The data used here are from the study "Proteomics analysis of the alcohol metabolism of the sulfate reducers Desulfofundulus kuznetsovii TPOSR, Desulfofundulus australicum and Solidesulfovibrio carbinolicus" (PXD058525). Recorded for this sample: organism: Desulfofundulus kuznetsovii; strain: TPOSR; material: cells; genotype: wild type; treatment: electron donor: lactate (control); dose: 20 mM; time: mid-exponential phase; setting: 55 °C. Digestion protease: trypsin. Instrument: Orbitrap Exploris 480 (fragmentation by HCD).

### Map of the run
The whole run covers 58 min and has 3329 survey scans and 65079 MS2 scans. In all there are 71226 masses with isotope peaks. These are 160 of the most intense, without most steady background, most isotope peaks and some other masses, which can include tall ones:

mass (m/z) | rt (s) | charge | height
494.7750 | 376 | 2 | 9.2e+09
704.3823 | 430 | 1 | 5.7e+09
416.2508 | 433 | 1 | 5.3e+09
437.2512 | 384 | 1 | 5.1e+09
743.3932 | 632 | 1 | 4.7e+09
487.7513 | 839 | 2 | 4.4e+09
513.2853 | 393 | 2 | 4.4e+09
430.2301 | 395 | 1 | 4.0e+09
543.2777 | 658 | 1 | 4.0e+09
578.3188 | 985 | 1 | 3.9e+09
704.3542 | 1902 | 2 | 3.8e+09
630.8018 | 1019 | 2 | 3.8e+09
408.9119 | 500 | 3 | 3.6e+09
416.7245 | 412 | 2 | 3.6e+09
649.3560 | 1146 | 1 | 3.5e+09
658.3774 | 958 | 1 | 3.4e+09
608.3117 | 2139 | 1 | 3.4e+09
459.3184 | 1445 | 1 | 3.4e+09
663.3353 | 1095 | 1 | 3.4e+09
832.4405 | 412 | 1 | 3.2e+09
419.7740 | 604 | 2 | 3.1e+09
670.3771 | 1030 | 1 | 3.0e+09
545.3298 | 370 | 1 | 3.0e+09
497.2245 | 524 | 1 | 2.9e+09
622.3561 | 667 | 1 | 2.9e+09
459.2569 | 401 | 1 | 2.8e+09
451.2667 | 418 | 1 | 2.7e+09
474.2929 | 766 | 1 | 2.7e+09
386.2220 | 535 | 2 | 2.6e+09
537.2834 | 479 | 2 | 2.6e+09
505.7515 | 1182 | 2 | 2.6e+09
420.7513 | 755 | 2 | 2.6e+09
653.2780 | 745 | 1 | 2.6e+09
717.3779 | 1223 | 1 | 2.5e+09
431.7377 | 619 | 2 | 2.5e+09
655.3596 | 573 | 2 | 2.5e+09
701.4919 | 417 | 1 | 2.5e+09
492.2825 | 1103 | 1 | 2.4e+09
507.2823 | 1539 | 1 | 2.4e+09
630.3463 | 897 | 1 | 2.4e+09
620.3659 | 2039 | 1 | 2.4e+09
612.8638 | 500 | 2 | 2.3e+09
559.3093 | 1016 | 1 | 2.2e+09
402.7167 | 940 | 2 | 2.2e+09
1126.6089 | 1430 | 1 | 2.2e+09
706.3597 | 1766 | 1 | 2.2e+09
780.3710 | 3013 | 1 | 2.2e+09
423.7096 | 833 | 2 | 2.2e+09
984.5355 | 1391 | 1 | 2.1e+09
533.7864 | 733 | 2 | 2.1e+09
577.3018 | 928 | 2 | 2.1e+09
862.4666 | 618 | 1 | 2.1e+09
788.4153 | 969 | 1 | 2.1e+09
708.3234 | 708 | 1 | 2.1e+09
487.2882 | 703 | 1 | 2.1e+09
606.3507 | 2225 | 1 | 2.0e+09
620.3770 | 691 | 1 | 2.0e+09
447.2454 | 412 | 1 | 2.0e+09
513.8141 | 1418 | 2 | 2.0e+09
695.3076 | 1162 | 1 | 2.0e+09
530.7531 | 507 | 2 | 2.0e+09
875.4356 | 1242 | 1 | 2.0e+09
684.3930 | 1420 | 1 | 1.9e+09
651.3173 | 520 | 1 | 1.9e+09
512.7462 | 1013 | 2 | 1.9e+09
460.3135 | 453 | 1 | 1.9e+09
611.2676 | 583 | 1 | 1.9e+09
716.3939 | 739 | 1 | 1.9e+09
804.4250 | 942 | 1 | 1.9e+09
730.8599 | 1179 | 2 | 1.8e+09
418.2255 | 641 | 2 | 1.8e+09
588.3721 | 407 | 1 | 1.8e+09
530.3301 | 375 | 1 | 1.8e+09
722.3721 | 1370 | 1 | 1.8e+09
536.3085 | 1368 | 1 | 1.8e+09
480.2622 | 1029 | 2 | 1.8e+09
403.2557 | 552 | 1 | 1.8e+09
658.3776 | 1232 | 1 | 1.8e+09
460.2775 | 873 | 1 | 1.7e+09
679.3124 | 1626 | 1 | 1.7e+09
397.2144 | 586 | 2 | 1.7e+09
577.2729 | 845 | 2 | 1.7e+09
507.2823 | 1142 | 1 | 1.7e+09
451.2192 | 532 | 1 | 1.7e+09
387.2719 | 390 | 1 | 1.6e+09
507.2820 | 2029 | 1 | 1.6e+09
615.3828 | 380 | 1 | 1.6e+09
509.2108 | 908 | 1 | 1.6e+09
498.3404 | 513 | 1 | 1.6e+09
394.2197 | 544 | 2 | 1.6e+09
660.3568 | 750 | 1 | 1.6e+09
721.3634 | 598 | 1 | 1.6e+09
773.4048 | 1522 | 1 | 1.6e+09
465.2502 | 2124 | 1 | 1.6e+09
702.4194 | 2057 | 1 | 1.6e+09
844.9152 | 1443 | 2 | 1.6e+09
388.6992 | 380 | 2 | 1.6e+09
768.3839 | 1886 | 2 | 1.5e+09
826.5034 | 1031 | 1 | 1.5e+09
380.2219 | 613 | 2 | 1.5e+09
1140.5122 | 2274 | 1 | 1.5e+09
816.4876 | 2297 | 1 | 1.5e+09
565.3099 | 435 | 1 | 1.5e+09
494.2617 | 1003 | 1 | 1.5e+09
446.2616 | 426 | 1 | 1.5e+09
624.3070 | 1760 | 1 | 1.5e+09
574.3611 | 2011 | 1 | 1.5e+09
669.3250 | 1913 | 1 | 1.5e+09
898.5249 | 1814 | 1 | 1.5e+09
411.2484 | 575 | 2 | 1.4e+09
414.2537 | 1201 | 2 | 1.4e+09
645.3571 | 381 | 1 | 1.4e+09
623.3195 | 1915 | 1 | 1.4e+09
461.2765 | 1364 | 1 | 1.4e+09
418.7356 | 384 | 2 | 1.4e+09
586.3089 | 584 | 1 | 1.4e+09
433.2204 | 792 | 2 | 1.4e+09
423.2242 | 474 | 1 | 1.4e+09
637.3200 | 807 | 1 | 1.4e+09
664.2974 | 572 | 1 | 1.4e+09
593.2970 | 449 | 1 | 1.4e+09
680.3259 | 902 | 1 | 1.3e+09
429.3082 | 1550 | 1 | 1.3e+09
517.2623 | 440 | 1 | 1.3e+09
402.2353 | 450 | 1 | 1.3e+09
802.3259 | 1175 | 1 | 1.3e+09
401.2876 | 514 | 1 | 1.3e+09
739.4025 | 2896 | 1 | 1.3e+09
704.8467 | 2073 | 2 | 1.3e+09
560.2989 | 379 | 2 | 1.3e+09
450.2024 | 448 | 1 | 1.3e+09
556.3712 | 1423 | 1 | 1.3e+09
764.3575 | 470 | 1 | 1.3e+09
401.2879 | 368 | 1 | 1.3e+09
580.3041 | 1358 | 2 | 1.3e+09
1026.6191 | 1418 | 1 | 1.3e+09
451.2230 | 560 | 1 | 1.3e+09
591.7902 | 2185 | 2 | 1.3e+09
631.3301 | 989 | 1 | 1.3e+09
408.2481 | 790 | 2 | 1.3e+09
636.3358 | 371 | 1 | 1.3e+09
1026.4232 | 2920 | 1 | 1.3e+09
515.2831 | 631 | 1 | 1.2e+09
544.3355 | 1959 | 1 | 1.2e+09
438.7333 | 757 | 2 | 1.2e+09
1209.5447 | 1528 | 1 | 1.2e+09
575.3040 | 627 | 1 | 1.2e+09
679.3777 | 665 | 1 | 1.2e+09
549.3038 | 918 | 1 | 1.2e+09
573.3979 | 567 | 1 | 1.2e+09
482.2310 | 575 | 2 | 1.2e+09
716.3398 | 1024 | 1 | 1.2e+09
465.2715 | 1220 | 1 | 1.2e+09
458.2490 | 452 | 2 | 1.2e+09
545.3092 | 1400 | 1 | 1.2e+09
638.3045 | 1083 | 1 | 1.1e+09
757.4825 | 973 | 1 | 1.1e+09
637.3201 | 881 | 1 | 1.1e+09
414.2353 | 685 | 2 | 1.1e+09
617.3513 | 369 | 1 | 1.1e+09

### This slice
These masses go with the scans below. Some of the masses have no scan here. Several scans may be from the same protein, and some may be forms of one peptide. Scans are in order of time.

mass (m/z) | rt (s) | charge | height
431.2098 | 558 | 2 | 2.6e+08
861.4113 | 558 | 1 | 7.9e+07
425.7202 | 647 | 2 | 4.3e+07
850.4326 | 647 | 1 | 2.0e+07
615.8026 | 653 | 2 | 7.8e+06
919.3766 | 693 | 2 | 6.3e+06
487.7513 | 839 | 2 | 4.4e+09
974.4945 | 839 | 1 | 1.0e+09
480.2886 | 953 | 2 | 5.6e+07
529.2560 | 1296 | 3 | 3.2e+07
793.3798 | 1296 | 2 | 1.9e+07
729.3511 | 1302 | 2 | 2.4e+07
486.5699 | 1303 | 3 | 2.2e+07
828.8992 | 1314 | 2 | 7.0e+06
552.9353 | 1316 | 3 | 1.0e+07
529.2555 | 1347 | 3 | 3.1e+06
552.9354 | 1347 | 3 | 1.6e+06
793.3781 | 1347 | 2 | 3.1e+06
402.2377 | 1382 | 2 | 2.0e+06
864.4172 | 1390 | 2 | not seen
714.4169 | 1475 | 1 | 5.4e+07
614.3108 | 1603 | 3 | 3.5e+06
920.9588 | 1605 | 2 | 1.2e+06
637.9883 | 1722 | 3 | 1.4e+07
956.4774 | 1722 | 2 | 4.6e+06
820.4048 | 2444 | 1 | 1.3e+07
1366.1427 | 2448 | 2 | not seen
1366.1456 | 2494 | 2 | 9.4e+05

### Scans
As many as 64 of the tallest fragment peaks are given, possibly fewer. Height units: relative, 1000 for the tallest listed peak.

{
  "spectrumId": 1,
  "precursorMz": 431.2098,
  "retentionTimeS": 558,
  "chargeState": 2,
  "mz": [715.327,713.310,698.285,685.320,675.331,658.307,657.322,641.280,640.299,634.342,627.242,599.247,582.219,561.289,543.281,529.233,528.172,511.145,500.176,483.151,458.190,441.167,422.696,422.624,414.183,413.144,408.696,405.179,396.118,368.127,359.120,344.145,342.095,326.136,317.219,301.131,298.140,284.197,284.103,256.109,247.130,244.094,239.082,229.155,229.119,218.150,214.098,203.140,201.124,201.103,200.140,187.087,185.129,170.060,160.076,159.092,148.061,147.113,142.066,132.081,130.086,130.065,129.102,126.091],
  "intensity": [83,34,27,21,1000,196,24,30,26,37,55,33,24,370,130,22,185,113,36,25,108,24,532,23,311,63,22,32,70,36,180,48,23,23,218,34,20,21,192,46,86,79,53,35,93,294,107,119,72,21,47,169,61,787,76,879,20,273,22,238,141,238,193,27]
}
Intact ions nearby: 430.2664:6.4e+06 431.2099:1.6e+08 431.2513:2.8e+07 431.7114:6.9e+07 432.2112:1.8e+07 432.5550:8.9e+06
Fragment annotation: 147.11: y1 +K, 218.15: y2 +A, 317.22: y3 +V, 561.29: y5 +ED, 675.33: y6 +N, 301.13: b2 +WN, 129.10: y1-18, 130.09: y1-17, 200.14: y2-18, 201.12: y2-17, 543.28: y5-18, 657.32: y6-18, 658.31: y6-17, 284.10: b2-17, 413.14: b3-17, 528.17: b4-17, 627.24: b5-17, 698.29: b6-17, 422.70: prec-17^2, 244.09: int. NE, 326.14: int. EDV-18, 344.15: int. EDV, 359.12: int. NED, 458.19: int. NEDV, 159.09: imm(W)
Interpretation: WNEDVAK (99%)
Source protein: tRNA 2-thiouridine synthesizing protein E (SAMN02745219_00880, A0A1M6DA88, Desulfofundulus thermosubterraneus)

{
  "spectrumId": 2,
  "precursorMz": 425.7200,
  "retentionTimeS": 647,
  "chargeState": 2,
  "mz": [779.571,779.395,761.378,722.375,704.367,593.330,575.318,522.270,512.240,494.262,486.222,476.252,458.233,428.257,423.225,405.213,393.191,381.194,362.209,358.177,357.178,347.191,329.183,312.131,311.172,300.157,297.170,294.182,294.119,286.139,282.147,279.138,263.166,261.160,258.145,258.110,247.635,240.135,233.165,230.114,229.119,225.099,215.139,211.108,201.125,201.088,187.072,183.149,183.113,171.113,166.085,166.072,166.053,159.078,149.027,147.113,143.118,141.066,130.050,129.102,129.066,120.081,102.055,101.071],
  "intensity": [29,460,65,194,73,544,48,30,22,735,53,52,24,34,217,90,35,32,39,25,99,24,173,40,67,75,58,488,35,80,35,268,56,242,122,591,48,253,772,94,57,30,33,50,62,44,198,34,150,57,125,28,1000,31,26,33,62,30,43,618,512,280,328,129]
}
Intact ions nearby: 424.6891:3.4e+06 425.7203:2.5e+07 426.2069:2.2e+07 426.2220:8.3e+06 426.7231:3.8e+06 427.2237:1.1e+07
Fragment annotation: 166.09: y1 +F, 294.18: y2 +K, 423.23: y3 +E, 494.26: y4 +A, 247.64: y4^2, 593.33: y5 +V, 297.17: y5^2, 722.38: y6 +E, 779.40: y7 +G, 129.07: b2 +AG, 258.11: b3 +E, 357.18: b4 +V, 405.21: y3-18, 476.25: y4-18, 575.32: y5-18, 704.37: y6-18, 761.38: y7-18, 381.19: y7-18^2, 101.07: a2, 230.11: a3, 329.18: a4, 143.12: int. VA-28, 159.08: int. GE-28, 171.11: int. VA, 187.07: int. GE, 201.09: int. AE, 201.13: int. EV-28, 211.11: int. EV-18, 229.12: int. EV, 240.14: int. EK-18, 258.15: int. EK, 282.15: int. EVA-18, 286.14: int. GEV, 300.16: int. EVA, 102.06: imm(E), 120.08: imm(F)
Interpretation: AGEVAEKF (99%)
Source protein: Small ribosomal subunit protein bS6 (rpsF, A0A1M6D3X8, Desulfofundulus thermosubterraneus)

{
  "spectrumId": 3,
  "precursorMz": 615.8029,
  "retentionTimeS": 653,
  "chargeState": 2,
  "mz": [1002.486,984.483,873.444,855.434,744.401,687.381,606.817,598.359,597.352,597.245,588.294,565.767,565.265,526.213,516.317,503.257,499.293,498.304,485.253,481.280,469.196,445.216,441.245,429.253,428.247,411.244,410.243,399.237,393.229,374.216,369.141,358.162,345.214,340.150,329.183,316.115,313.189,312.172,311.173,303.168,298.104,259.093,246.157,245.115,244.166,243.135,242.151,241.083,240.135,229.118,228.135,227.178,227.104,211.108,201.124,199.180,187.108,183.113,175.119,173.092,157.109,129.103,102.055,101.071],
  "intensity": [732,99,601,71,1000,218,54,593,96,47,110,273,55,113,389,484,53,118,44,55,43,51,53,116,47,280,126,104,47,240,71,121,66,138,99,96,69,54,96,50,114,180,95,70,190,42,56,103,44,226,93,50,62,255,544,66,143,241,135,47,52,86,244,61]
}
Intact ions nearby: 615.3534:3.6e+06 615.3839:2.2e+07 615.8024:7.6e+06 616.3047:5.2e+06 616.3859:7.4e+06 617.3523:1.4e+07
Fragment annotation: 175.12: y1 +R, 246.16: y2 +A, 374.22: y3 +Q, 503.26: y4 +E, 687.38: y6 +AL, 744.40: y7 +G, 873.44: y8 +E, 1002.49: y9 +E, 229.12: b2 +EV, 358.16: b3 +E, 157.11: y1-18, 485.25: y4-18, 855.43: y8-18, 984.48: y9-18, 211.11: b2-18, 340.15: b3-18, 469.20: b4-18, 526.21: b5-18, 102.06: a1, 201.12: a2, 241.08: int. EE-18, 242.15: int. GAL, 243.14: int. LE, 259.09: int. EE, 298.10: int. EEG-18, 316.12: int. EEG, 101.07: imm(Q)
Interpretation: EVEEGALEQAR (99%)
Source protein: 3'-phosphate/5'-hydroxy nucleic acid ligase (SAMN02745219_00991, A0A1M6DNX5, Desulfofundulus thermosubterraneus)

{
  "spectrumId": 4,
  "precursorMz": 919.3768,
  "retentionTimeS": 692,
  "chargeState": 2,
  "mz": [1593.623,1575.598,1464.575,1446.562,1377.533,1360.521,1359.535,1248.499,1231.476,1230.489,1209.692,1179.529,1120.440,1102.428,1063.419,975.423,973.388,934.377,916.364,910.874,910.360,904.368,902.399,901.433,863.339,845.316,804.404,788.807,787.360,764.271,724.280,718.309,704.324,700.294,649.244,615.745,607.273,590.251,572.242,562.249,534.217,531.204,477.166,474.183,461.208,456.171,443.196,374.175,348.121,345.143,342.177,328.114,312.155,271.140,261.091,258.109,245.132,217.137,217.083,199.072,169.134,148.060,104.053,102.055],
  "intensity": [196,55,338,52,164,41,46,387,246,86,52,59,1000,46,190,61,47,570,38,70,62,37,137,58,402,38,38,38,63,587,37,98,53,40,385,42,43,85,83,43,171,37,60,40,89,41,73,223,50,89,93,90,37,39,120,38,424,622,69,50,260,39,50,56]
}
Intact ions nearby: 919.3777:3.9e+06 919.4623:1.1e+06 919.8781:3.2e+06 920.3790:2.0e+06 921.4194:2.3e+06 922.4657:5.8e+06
Fragment annotation: 148.06: y1 +E, 534.22: y4 +RDD, 649.24: y5 +D, 764.27: y6 +D, 863.34: y7 +V, 934.38: y8 +A, 1063.42: y9 +E, 1120.44: y10 +G, 1248.50: y11 +Q, 1377.53: y12 +E, 1464.58: y13 +S, 1593.62: y14 +E, 245.13: b2 +LM, 374.18: b3 +E, 461.21: b4 +S, 590.25: b5 +E, 718.31: b6 +Q, 904.37: b8 +GE, 916.36: y8-18, 1102.43: y10-18, 1230.49: y11-18, 1231.48: y11-17, 615.75: y11-18^2, 1359.54: y12-18, 1360.52: y12-17, 1446.56: y13-18, 724.28: y13-17^2, 1575.60: y14-18, 788.81: y14-17^2, 443.20: b4-18, 572.24: b5-18, 700.29: b6-18, 217.14: a2, 199.07: int. ES-18, 217.08: int. ES, 258.11: int. EQ, 261.09: int. ME, 345.14: int. SEQ, 348.12: int. MES, 474.18: int. ESEQ, 477.17: int. MESE, 102.06: imm(E), 104.05: imm(M)
Interpretation: LMESEQGEAVDDRDDE (99%)
Source protein: Repressor LexA (SAMN02745219_02861, A0A1M6KEX5, Desulfofundulus thermosubterraneus)

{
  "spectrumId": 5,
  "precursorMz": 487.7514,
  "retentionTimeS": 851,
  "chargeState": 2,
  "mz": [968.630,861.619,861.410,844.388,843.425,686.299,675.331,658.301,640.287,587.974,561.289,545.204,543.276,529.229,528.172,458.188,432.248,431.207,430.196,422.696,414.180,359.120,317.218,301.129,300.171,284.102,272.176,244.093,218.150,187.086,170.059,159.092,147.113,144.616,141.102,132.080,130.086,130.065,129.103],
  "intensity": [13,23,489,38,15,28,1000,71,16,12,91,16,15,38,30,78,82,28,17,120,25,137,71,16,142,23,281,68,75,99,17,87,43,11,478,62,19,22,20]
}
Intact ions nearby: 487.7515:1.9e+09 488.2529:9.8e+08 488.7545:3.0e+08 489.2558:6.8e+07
Relative to scan 1, the neutral mass is about 113.08 Da heavier. Shared peaks include that scan's y1, y2, y3, y5 and y6.
Fragment annotation: 147.11: y1 +K, 218.15: y2 +A, 317.22: y3 +V, 432.25: y4 +D, 561.29: y5 +E, 675.33: y6 +N, 861.41: y7 +W, 431.21: y7^2, 300.17: b2 +LW, 129.10: y1-18, 130.09: y1-17, 543.28: y5-18, 658.30: y6-17, 844.39: y7-17, 422.70: y7-17^2, 272.18: a2, 244.09: int. NE, 301.13: int. WN, 359.12: int. NED, 458.19: int. NEDV, 159.09: imm(W)
Interpretation: LWNEDVAK (99%)
Source protein: tRNA 2-thiouridine synthesizing protein E (SAMN02745219_00880, A0A1M6DA88, Desulfofundulus thermosubterraneus)

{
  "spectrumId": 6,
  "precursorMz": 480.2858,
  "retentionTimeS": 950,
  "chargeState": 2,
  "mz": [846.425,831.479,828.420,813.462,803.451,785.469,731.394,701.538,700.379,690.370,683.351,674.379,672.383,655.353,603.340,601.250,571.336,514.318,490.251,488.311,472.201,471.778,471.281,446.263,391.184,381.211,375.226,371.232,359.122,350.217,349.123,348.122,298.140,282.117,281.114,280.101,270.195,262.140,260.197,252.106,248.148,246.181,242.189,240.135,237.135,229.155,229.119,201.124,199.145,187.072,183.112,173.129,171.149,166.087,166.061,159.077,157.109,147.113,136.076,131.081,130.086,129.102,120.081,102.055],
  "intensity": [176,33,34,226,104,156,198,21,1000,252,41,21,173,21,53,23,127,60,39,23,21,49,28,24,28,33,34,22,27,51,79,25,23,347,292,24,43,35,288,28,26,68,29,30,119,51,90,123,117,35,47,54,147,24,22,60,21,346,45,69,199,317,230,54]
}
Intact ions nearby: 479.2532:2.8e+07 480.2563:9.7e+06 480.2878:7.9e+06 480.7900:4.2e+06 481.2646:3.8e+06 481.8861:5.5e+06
Fragment annotation: 147.11: y1 +K, 260.20: y2 +L, 375.23: y3 +D, 490.25: y4 +D, 603.34: y5 +I, 690.37: y6 +S, 803.45: y7 +I, 270.20: b2 +RI, 700.38: b6, 813.46: b7 +L, 129.10: y1-18, 130.09: y1-17, 242.19: y2-18, 683.35: b6-17, 471.28: prec-18^2, 471.78: prec-17^2
Interpretation: RISIDDLK (90%)
Source protein: Repressor LexA (SAMN02745219_02861, A0A1M6KEX5, Desulfofundulus thermosubterraneus)

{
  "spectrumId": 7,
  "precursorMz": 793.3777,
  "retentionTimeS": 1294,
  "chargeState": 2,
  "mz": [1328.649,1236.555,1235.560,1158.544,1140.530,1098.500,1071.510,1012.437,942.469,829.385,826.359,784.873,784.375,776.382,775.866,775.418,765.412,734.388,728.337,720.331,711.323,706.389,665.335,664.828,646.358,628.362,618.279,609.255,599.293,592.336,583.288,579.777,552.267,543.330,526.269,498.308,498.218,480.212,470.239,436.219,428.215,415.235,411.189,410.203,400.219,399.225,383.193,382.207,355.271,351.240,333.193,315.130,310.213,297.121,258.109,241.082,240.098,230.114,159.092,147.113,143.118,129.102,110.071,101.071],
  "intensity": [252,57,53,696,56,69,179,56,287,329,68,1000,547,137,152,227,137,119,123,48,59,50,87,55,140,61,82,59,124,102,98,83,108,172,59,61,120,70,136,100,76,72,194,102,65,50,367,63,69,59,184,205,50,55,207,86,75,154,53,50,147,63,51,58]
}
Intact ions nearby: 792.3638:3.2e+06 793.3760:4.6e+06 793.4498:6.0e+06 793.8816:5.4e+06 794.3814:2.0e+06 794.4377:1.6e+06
Fragment annotation: 147.11: y1 +K, 333.19: y2 +W, 599.29: y4 +EH, 728.34: y5 +E, 829.39: y6 +T, 942.47: y7 +L, 1071.51: y8 +E, 1158.54: y9 +S, 579.78: y9^2, 1328.65: y11 +GI, 664.83: y11^2, 258.11: b2 +QE, 315.13: b3 +G, 428.22: b4 +I, 720.33: b12^2, 129.10: y1-18, 1140.53: y9-18, 240.10: b2-18, 241.08: b2-17, 297.12: b3-18, 410.20: b4-18, 411.19: b4-17, 498.22: b5-17, 1098.50: b10-18, 1235.56: b11-18, 618.28: b11-18^2, 101.07: a1, 230.11: a2, 400.22: a4, 784.38: prec-18^2, 784.87: prec-17^2, 110.07: imm(H), 159.09: imm(W), 665.34: y11^2 13C, 1236.56: b11-18 13C
Interpretation: QEGISELTEEHWK (99%)
Source protein: tRNA 2-thiouridine synthesizing protein E (SAMN02745219_00880, A0A1M6DA88, Desulfofundulus thermosubterraneus)

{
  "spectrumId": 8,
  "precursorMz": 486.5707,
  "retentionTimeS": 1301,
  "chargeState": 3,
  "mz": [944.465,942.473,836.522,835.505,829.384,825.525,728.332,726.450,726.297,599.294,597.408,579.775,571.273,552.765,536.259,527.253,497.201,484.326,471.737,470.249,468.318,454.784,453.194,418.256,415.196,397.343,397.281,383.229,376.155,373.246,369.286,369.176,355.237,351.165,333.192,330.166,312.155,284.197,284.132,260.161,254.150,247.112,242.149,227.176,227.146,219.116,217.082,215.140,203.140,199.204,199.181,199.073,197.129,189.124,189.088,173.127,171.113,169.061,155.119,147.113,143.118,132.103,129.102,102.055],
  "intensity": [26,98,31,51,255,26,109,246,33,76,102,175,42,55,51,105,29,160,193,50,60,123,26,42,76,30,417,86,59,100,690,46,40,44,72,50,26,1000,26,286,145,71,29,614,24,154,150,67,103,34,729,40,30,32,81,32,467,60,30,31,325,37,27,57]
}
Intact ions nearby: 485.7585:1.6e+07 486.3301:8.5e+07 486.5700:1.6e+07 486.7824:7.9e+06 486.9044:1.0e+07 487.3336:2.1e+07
Relative to scan 7, the neutral mass is about 128.05 Da lighter. Recurring here: scan 7's y1, y2, y4, y5, y6, y7 and y9^2.
Fragment annotation: 147.11: y1 +K, 333.19: y2 +W, 470.25: y3 +H, 599.29: y4 +E, 728.33: y5 +E, 829.38: y6 +T, 415.20: y6^2, 942.47: y7 +L, 471.74: y7^2, 536.26: y8^2 +E, 579.78: y9^2 +S, 129.10: y1-18, 527.25: y8-18^2, 169.06: b2-18, 369.18: b4-18, 102.06: a1
Interpretation: EGISELTEEHWK (99%)
Source protein: tRNA 2-thiouridine synthesizing protein E (SAMN02745219_00880, A0A1M6DA88, Desulfofundulus thermosubterraneus)

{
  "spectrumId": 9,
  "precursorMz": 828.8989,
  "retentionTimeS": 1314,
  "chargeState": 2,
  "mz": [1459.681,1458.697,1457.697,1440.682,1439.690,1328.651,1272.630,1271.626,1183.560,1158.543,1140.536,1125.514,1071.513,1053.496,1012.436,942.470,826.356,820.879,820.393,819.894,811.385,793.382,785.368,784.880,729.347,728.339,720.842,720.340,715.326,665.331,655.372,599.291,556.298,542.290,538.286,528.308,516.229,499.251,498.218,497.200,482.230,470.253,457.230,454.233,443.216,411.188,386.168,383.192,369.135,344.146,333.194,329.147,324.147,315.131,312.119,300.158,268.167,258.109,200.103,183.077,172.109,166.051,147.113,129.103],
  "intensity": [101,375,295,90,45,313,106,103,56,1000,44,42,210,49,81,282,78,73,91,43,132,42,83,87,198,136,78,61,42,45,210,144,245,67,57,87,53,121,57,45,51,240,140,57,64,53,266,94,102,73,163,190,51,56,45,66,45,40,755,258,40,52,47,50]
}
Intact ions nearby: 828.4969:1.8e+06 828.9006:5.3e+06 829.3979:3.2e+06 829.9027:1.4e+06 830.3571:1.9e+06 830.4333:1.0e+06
Compared with scan 7, this peptide measures about 71.04 Da heavier. The peaks in common include that scan's y1, y2, y4, y5, y7, y8, y9 and y11. Shifted by that mass: scan 7's b2 to 329.15 (b3 here), b3 to 386.17 (b4 here), b4 to 499.25 (b5 here).
Fragment annotation: 147.11: y1 +K, 333.19: y2 +W, 470.25: y3 +H, 599.29: y4 +E, 728.34: y5 +E, 942.47: y7 +LT, 1071.51: y8 +E, 1158.54: y9 +S, 1271.63: y10 +I, 1328.65: y11 +G, 1457.70: y12 +E, 729.35: y12^2, 793.38: y13^2 +Q, 200.10: b2 +AQ, 329.15: b3 +E, 386.17: b4 +G, 499.25: b5 +I, 715.33: b7 +SE, 129.10: y1-18, 1053.50: y8-18, 1140.54: y9-18, 1439.69: y12-18, 1440.68: y12-17, 720.34: y12-18^2, 720.84: y12-17^2, 183.08: b2-17, 312.12: b3-17, 482.23: b5-17, 811.39: b8-17, 172.11: a2, 819.89: prec-18^2, 820.39: prec-17^2, 258.11: int. QE, 300.16: int. EGI, 315.13: int. QEG, 324.15: int. HW, 497.20: int. TEEH, 1272.63: y10 13C, 1458.70: y12 13C
Interpretation: AQEGISELTEEHWK (99%)
Source protein: tRNA 2-thiouridine synthesizing protein E (SAMN02745219_00880, A0A1M6DA88, Desulfofundulus thermosubterraneus)

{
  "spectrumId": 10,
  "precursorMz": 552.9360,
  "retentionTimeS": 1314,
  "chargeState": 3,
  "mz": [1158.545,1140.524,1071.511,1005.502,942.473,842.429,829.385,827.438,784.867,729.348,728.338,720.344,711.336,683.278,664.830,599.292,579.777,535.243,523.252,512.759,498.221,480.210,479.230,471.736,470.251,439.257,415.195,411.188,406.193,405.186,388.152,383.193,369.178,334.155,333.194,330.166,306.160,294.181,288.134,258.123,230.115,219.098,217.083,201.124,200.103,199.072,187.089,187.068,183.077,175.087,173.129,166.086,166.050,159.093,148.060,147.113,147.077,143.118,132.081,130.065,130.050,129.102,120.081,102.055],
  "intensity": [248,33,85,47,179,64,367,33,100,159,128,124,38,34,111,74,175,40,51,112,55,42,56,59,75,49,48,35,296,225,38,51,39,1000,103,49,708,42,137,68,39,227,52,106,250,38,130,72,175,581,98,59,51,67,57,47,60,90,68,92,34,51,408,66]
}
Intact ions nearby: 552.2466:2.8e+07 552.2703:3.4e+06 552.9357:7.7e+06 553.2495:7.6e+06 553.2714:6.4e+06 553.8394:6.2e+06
The same neutral mass as scan 9, at another charge and at about the same time. Shared peaks include scan 9's y2, y3, y4, y5, y7, y8, y9 and y12^2.
Fragment annotation: 147.11: y1 +K, 333.19: y2 +W, 470.25: y3 +H, 599.29: y4 +E, 728.34: y5 +E, 829.39: y6 +T, 415.20: y6^2, 942.47: y7 +L, 471.74: y7^2, 1071.51: y8 +E, 1158.55: y9 +S, 579.78: y9^2, 664.83: y11^2 +GI, 729.35: y12^2 +E, 200.10: b2 +AQ, 129.10: y1-18, 406.19: y6-18^2, 1140.52: y9-18, 720.34: y12-18^2, 784.87: y13-17^2, 183.08: b2-17, 330.17: int. ISE, 102.06: imm(E), 159.09: imm(W)
Interpretation: AQEGISELTEEHWK (99%)
Source protein: tRNA 2-thiouridine synthesizing protein E (SAMN02745219_00880, A0A1M6DA88, Desulfofundulus thermosubterraneus)

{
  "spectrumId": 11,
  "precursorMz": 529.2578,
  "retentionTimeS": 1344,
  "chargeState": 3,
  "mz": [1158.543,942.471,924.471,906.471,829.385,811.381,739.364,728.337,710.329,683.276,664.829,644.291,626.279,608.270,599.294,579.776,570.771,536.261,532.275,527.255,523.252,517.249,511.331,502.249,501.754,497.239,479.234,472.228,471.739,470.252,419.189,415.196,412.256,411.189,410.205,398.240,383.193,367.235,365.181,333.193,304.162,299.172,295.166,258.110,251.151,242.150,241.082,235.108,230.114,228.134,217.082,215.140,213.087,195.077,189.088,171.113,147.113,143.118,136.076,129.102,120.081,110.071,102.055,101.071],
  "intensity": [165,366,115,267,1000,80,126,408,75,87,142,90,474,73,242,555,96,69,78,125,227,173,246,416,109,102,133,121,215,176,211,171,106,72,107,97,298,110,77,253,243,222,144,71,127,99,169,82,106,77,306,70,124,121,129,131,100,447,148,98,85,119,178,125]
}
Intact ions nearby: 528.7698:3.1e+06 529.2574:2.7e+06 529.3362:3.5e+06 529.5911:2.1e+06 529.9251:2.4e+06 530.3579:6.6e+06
The same neutral mass as scan 7, at another charge. Recurring here: that scan's y2, y4, y5, y6, y7, y9, y9^2 and y11^2.
Fragment annotation: 147.11: y1 +K, 333.19: y2 +W, 470.25: y3 +H, 599.29: y4 +E, 728.34: y5 +E, 829.39: y6 +T, 415.20: y6^2, 942.47: y7 +L, 471.74: y7^2, 536.26: y8^2 +E, 1158.54: y9 +S, 579.78: y9^2, 664.83: y11^2 +GI, 258.11: b2 +QE, 644.29: b6, 129.10: y1-18, 710.33: y5-18, 811.38: y6-18, 527.26: y8-18^2, 570.77: y9-18^2, 241.08: b2-17, 410.21: b4-18, 411.19: b4-17, 497.24: b5-18, 626.28: b6-18, 739.36: b7-18, 101.07: a1, 230.11: a2, 523.25: prec-18^3, 143.12: int. GI-28, 171.11: int. GI, 189.09: int. SE-28, 215.14: int. LT, 217.08: int. SE, 102.06: imm(E), 110.07: imm(H)
Interpretation: QEGISELTEEHWK (99%)
Source protein: tRNA 2-thiouridine synthesizing protein E (SAMN02745219_00880, A0A1M6DA88, Desulfofundulus thermosubterraneus)

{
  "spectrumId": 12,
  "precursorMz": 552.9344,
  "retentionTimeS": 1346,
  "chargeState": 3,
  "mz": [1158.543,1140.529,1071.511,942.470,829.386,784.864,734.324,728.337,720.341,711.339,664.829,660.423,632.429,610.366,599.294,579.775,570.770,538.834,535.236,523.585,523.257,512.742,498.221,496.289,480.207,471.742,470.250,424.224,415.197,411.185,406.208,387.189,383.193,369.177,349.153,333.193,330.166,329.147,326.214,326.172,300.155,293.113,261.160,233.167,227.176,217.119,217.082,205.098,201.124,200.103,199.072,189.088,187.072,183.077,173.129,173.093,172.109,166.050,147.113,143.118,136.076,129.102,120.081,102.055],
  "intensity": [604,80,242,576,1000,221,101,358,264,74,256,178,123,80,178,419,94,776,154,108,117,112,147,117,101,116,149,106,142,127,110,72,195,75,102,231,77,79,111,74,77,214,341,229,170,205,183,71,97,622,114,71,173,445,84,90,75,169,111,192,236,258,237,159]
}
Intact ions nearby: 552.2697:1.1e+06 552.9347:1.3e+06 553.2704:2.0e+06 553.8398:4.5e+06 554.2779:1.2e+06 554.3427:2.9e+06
The same neutral mass as scan 9, at another charge. Shared peaks include scan 9's y1, y2, y3, y4, y5, y7, y8 and y9.
Fragment annotation: 147.11: y1 +K, 333.19: y2 +W, 470.25: y3 +H, 599.29: y4 +E, 728.34: y5 +E, 829.39: y6 +T, 415.20: y6^2, 942.47: y7 +L, 471.74: y7^2, 1071.51: y8 +E, 1158.54: y9 +S, 579.78: y9^2, 664.83: y11^2 +GI, 200.10: b2 +AQ, 329.15: b3 +E, 129.10: y1-18, 1140.53: y9-18, 570.77: y9-18^2, 720.34: y12-18^2, 784.86: y13-17^2, 183.08: b2-17, 172.11: a2, 173.13: int. IS-28, 187.07: int. EG, 189.09: int. SE-28, 199.07: int. SE-18, 201.12: int. IS, 217.08: int. SE, 300.16: int. EGI, 330.17: int. ISE, 387.19: int. EGIS, 102.06: imm(E)
Interpretation: AQEGISELTEEHWK (99%)
Source protein: tRNA 2-thiouridine synthesizing protein E (SAMN02745219_00880, A0A1M6DA88, Desulfofundulus thermosubterraneus)

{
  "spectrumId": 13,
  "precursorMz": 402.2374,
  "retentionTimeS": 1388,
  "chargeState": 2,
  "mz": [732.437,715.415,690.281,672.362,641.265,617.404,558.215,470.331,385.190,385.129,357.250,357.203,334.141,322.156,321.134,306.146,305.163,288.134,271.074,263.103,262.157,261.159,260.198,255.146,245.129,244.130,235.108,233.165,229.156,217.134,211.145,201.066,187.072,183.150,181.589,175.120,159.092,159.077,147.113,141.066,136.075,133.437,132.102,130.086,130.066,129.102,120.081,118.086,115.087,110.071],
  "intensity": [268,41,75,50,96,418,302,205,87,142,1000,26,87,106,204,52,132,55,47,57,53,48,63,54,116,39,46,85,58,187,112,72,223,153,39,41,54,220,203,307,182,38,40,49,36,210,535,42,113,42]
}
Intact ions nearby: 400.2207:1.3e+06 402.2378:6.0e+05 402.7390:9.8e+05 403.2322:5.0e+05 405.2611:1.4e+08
Fragment annotation: 147.11: y1 +K, 260.20: y2 +I, 357.25: y3 +P, 470.33: y4 +L, 617.40: y5 +F, 732.44: y6 +D, 187.07: b2 +AD, 334.14: b3 +F, 129.10: y1-18, 130.09: y1-17, 159.08: a2, 306.15: a3, 183.15: int. LP-28, 211.15: int. LP, 233.17: int. FL-28, 235.11: int. DF-28, 261.16: int. FL, 263.10: int. DF, 120.08: imm(F)
Interpretation: ADFLPIK (99%)
Source protein: Repressor LexA (SAMN02745219_02861, A0A1M6KEX5, Desulfofundulus thermosubterraneus)

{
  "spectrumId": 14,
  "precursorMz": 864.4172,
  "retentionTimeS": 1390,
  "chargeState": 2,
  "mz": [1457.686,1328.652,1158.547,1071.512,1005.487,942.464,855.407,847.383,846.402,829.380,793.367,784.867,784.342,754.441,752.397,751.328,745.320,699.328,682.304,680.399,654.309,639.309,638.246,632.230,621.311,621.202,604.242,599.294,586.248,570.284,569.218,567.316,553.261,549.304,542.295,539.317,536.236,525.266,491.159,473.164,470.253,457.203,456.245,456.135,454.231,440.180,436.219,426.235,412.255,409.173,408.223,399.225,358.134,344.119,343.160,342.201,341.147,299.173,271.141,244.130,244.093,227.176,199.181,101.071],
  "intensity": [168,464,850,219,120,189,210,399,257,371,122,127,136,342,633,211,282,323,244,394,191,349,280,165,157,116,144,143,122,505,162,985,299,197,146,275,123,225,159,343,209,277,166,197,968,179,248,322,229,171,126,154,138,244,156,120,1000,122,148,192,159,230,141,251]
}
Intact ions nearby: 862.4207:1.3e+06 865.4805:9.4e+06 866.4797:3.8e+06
Compared with scan 10, the neutral mass is about 71.03 Da heavier. Recurring here: that scan's y3, y4, y6, y7, y8 and y9. Moved by the same mass: scan 10's b2 to 271.14 (b3 here).
Fragment annotation: 470.25: y3 +HWK, 599.29: y4 +E, 829.38: y6 +TE, 942.46: y7 +L, 1071.51: y8 +E, 1158.55: y9 +S, 1328.65: y11 +GI, 1457.69: y12 +E, 793.37: y13^2 +Q, 271.14: b3 +AAQ, 457.20: b5 +EG, 570.28: b6 +I, 784.87: y13-17^2, 440.18: b5-17, 553.26: b6-17, 639.31: b7-18, 542.30: a6, 855.41: prec-18^2, 101.07: imm(Q)
Interpretation: AAQEGISELTEEHWK (99%)
Source protein: tRNA 2-thiouridine synthesizing protein E (SAMN02745219_00880, A0A1M6DA88, Desulfofundulus thermosubterraneus)

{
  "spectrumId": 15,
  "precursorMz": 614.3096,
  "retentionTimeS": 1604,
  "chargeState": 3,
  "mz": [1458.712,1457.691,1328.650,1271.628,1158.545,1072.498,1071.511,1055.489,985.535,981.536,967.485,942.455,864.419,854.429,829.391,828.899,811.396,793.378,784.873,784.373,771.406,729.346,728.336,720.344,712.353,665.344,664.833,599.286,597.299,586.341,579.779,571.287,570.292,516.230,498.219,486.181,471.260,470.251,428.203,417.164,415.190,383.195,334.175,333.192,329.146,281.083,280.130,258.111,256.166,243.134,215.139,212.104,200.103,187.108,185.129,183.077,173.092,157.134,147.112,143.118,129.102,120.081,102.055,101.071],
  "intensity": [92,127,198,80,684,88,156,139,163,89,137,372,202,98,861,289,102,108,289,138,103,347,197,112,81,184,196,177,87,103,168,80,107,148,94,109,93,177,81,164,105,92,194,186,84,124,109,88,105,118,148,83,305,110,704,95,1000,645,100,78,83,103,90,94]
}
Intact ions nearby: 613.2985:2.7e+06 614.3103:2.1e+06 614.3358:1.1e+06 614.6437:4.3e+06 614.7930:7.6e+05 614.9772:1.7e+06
Against scan 14, this peptide measures about 113.09 Da heavier. The peaks in common include that scan's y3, y6, y8, y9, y11, y12 and y13^2. Moved by the same mass: scan 14's b5 to 570.29 (b6 here).
Fragment annotation: 147.11: y1 +K, 333.19: y2 +W, 470.25: y3 +H, 728.34: y5 +EE, 829.39: y6 +T, 1071.51: y8 +EL, 1158.55: y9 +S, 579.78: y9^2, 1271.63: y10 +I, 1328.65: y11 +G, 664.83: y11^2, 1457.69: y12 +E, 729.35: y12^2, 793.38: y13^2 +Q, 828.90: y14^2 +A, 864.42: y15^2 +A, 185.13: b2 +LA, 256.17: b3 +A, 570.29: b6 +QEG, 129.10: y1-18, 720.34: y12-18^2, 784.37: y13-18^2, 784.87: y13-17^2, 157.13: a2, 200.10: int. AQ, 215.14: int. LT, 243.13: int. EL, 258.11: int. QE, 329.15: int. AQE, 101.07: imm(Q), 102.06: imm(E)
Interpretation: LAAQEGISELTEEHWK (99%)
Source protein: tRNA 2-thiouridine synthesizing protein E (SAMN02745219_00880, A0A1M6DA88, Desulfofundulus thermosubterraneus)

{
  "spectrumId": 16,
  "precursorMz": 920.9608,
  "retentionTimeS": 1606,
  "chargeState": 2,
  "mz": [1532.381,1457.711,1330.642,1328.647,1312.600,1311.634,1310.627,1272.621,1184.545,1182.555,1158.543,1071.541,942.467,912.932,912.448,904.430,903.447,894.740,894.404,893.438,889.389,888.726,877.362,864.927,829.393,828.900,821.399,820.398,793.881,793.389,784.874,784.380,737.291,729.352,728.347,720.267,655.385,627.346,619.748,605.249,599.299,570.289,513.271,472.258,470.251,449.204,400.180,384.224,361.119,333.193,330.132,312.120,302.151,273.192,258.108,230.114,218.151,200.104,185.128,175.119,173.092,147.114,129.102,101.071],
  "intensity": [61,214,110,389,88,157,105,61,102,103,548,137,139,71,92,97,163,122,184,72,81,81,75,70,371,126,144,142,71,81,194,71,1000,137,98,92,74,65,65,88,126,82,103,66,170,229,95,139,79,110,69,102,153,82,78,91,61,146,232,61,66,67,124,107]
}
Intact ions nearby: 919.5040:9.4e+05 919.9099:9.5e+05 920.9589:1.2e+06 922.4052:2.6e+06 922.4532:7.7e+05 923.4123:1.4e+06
Same neutral mass as scan 15, in a different charge state and at about the same time. Shared peaks include that scan's y5, y6, y9, y11, y12, y12^2, y13^2 and y14^2.
Fragment annotation: 147.11: y1 +K, 333.19: y2 +W, 470.25: y3 +H, 599.30: y4 +E, 728.35: y5 +E, 829.39: y6 +T, 942.47: y7 +L, 1158.54: y9 +SE, 1328.65: y11 +GI, 1457.71: y12 +E, 729.35: y12^2, 793.39: y13^2 +Q, 828.90: y14^2 +A, 185.13: b2 +LA, 384.22: b4 +AQ, 513.27: b5 +E, 570.29: b6 +G, 129.10: y1-18, 1310.63: y11-18, 1311.63: y11-17, 784.38: y13-18^2, 784.87: y13-17^2, 820.40: y14-17^2, 912.45: prec-17^2, 200.10: int. AQ, 230.11: int. QE-28, 258.11: int. QE, 101.07: imm(Q)
Interpretation: LAAQEGISELTEEHWK (99%)
Source protein: tRNA 2-thiouridine synthesizing protein E (SAMN02745219_00880, A0A1M6DA88, Desulfofundulus thermosubterraneus)

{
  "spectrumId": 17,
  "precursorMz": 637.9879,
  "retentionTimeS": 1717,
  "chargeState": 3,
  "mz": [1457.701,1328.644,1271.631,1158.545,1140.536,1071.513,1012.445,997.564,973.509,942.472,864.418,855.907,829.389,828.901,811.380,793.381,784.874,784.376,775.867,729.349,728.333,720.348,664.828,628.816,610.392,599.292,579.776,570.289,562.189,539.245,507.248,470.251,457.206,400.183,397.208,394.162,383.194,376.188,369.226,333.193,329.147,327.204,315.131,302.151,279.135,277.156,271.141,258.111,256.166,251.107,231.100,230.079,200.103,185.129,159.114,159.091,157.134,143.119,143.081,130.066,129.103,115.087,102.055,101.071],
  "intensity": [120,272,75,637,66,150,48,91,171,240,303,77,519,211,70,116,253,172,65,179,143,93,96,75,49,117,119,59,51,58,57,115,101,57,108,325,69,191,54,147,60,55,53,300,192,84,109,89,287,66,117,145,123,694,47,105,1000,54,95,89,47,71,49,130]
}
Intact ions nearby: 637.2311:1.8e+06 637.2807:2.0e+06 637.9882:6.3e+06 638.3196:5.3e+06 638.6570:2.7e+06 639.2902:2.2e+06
Relative to scan 16, this peptide measures about 71.03 Da heavier. The peaks in common include scan 16's y6, y7, y9, y11, y12, y12^2, y13^2 and y14^2. Moved by the same mass: scan 16's b2 to 256.17 (b3 here).
Fragment annotation: 333.19: y2 +WK, 470.25: y3 +H, 599.29: y4 +E, 728.33: y5 +E, 829.39: y6 +T, 942.47: y7 +L, 1071.51: y8 +E, 1158.55: y9 +S, 579.78: y9^2, 1271.63: y10 +I, 1328.64: y11 +G, 664.83: y11^2, 1457.70: y12 +E, 729.35: y12^2, 793.38: y13^2 +Q, 828.90: y14^2 +A, 864.42: y15^2 +A, 185.13: b2 +AL, 256.17: b3 +A, 327.20: b4 +A, 129.10: y1-18, 811.38: y6-18, 1140.54: y9-18, 720.35: y12-18^2, 784.38: y13-18^2, 784.87: y13-17^2, 855.91: y15-17^2, 157.13: a2, 115.09: int. AA-28, 143.08: int. AA, 200.10: int. AQ, 231.10: int. TE, 258.11: int. QE, 271.14: int. AAQ, 315.13: int. QEG, 329.15: int. AQE, 400.18: int. AAQE, 101.07: imm(Q), 102.06: imm(E), 159.09: imm(W)
Interpretation: ALAAQEGISELTEEHWK (99%)
Source protein: tRNA 2-thiouridine synthesizing protein E (SAMN02745219_00880, A0A1M6DA88, Desulfofundulus thermosubterraneus)

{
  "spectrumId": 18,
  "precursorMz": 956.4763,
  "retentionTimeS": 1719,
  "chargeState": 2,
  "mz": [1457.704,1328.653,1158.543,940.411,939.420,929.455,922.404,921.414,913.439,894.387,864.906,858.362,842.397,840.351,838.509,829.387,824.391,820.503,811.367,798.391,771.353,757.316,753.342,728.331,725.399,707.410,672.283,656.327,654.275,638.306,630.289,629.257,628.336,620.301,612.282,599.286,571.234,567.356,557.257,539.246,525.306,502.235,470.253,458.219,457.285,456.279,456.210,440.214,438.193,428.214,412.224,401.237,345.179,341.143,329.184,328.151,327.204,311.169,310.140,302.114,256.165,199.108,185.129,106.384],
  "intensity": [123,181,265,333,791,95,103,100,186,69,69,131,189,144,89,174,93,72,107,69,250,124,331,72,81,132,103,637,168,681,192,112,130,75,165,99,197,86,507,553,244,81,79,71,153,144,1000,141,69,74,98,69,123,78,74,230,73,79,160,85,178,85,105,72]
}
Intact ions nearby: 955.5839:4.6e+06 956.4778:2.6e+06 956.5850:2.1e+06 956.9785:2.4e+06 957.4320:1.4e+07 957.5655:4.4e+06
Same neutral mass as scan 17, at another charge and at about the same time. Shared peaks include scan 17's b4, y3, y4, y5, y6, y9, y11 and y12.
Fragment annotation: 470.25: y3 +HWK, 599.29: y4 +E, 728.33: y5 +E, 829.39: y6 +T, 1158.54: y9 +SEL, 1328.65: y11 +GI, 1457.70: y12 +E, 185.13: b2 +AL, 256.17: b3 +A, 327.20: b4 +A, 811.37: y6-18, 656.33: y11-17^2
Interpretation: ALAAQEGISELTEEHWK (99%)
Source protein: tRNA 2-thiouridine synthesizing protein E (SAMN02745219_00880, A0A1M6DA88, Desulfofundulus thermosubterraneus)

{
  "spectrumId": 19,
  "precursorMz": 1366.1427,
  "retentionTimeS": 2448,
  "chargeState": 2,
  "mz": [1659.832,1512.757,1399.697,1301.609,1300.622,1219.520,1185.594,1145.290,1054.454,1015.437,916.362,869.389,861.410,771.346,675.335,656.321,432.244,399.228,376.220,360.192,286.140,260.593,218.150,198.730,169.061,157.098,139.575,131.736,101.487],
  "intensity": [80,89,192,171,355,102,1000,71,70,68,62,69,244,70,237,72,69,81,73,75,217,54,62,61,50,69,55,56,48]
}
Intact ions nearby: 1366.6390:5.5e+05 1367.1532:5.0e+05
Relative to scan 5, this peptide measures about 1756.78 Da heavier. Shared peaks include scan 5's y2, y4, y6 and y7.
Fragment annotation: 218.15: y2 +AK, 432.24: y4 +DV, 675.34: y6 +NE, 861.41: y7 +W, 1185.59: y10 +PNL, 1300.62: y11 +D, 1399.70: y12 +V, 1512.76: y13 +I, 1659.83: y14 +F, 157.10: b2 +GV, 286.14: b3 +E, 399.23: b4 +I, 656.32: b6 +EQ, 771.35: b7 +D, 1015.44: b9 +ED, 1219.52: b11 +GF
Interpretation: GVEIEQDEDGFIVDPNLWNEDVAK (99%)
Source protein: a variant or close relative of tRNA 2-thiouridine synthesizing protein E (SAMN02745219_00880, A0A1M6DA88, Desulfofundulus thermosubterraneus)

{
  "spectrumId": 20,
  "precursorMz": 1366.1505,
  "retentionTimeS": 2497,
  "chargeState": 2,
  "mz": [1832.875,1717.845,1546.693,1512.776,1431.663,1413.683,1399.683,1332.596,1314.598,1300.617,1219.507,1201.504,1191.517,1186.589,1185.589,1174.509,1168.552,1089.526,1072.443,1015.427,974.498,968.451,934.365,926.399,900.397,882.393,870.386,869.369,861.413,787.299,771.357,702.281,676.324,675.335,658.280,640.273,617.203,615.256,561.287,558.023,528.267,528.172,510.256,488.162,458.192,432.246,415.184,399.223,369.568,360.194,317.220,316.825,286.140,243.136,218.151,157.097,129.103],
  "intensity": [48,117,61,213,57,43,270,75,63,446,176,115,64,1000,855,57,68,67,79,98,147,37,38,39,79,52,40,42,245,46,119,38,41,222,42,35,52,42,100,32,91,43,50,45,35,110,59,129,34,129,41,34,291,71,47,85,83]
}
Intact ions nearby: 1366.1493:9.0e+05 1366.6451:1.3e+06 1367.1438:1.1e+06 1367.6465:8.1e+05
Same precursor as scan 19. Shared peaks include that scan's y2, y4, y6, y7, y10, y11, y12 and y13.
Fragment annotation: 218.15: y2 +AK, 317.22: y3 +V, 432.25: y4 +D, 561.29: y5 +E, 675.34: y6 +N, 861.41: y7 +W, 974.50: y8 +L, 1185.59: y10 +PN, 1300.62: y11 +D, 1399.68: y12 +V, 1512.78: y13 +I, 157.10: b2 +GV, 286.14: b3 +E, 399.22: b4 +I, 528.27: b5 +E, 771.36: b7 +QD, 900.40: b8 +E, 1015.43: b9 +D, 1072.44: b10 +G, 1219.51: b11 +F, 1332.60: b12 +I, 1431.66: b13 +V, 1546.69: b14 +D, 1168.55: y10-17, 510.26: b5-18, 882.39: b8-18, 1201.50: b11-18, 1314.60: b12-18, 129.10: a2, 1191.52: a11, 243.14: int. EI, 415.18: int. EDVA, 458.19: int. NEDV, 488.16: int. QDED, 1186.59: y10 13C
Interpretation: GVEIEQDEDGFIVDPNLWNEDVAK (99%)
Source protein: a variant or close relative of tRNA 2-thiouridine synthesizing protein E (SAMN02745219_00880, A0A1M6DA88, Desulfofundulus thermosubterraneus)

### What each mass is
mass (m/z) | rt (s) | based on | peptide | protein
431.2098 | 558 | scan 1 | WNEDVAK | tRNA 2-thiouridine synthesizing protein E (A0A1M6DA88)
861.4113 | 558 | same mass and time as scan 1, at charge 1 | WNEDVAK | tRNA 2-thiouridine synthesizing protein E (A0A1M6DA88)
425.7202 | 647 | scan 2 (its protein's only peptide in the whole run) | AGEVAEKF | rpsF (rests on one peptide)
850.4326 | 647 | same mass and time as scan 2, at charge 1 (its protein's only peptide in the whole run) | AGEVAEKF | rpsF (rests on one peptide)
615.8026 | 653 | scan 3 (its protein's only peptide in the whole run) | EVEEGALEQAR | 3'-phosphate/5'-hydroxy nucleic acid ligase (A0A1M6DNX5) (rests on one peptide)
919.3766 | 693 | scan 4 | LMESEQGEAVDDRDDE | Repressor LexA (A0A1M6KEX5)
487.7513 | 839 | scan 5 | LWNEDVAK | tRNA 2-thiouridine synthesizing protein E (A0A1M6DA88)
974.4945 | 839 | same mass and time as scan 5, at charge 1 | LWNEDVAK | tRNA 2-thiouridine synthesizing protein E (A0A1M6DA88)
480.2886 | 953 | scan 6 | RISIDDLK | Repressor LexA (A0A1M6KEX5)
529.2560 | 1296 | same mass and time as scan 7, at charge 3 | QEGISELTEEHWK | tRNA 2-thiouridine synthesizing protein E (A0A1M6DA88)
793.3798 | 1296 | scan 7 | QEGISELTEEHWK | tRNA 2-thiouridine synthesizing protein E (A0A1M6DA88)
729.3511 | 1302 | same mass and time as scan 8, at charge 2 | EGISELTEEHWK | tRNA 2-thiouridine synthesizing protein E (A0A1M6DA88)
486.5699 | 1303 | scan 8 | EGISELTEEHWK | tRNA 2-thiouridine synthesizing protein E (A0A1M6DA88)
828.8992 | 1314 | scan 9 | AQEGISELTEEHWK | tRNA 2-thiouridine synthesizing protein E (A0A1M6DA88)
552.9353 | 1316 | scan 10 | AQEGISELTEEHWK | tRNA 2-thiouridine synthesizing protein E (A0A1M6DA88)
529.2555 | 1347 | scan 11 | QEGISELTEEHWK | tRNA 2-thiouridine synthesizing protein E (A0A1M6DA88)
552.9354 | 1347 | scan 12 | AQEGISELTEEHWK | tRNA 2-thiouridine synthesizing protein E (A0A1M6DA88)
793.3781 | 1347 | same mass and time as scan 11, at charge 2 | QEGISELTEEHWK | tRNA 2-thiouridine synthesizing protein E (A0A1M6DA88)
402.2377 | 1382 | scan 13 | ADFLPIK | Repressor LexA (A0A1M6KEX5)
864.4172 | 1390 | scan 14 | AAQEGISELTEEHWK | tRNA 2-thiouridine synthesizing protein E (A0A1M6DA88)
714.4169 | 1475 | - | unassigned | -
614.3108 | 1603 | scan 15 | LAAQEGISELTEEHWK | tRNA 2-thiouridine synthesizing protein E (A0A1M6DA88)
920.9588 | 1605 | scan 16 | LAAQEGISELTEEHWK | tRNA 2-thiouridine synthesizing protein E (A0A1M6DA88)
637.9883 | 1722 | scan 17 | ALAAQEGISELTEEHWK | tRNA 2-thiouridine synthesizing protein E (A0A1M6DA88)
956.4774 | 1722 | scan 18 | ALAAQEGISELTEEHWK | tRNA 2-thiouridine synthesizing protein E (A0A1M6DA88)
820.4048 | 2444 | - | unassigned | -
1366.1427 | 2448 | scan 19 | GVEIEQDEDGFIVDPNLWNEDVAK | a variant or close relative of tRNA 2-thiouridine synthesizing protein E (A0A1M6DA88)
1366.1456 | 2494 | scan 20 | GVEIEQDEDGFIVDPNLWNEDVAK | a variant or close relative of tRNA 2-thiouridine synthesizing protein E (A0A1M6DA88)

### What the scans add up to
- Scans 1, 5, 7, 8, 9, 10, 11, 12, 14, 15, 16, 17, 18, 19 and 20: 9 peptides of tRNA 2-thiouridine synthesizing protein E (SAMN02745219_00880, A0A1M6DA88, Desulfofundulus thermosubterraneus) or of its close relatives.
- Scans 4, 6 and 13: 3 peptides of Repressor LexA (SAMN02745219_02861, A0A1M6KEX5, Desulfofundulus thermosubterraneus). These scans cover residues 46-53, 86-92 and 255-270 of its 270 residues.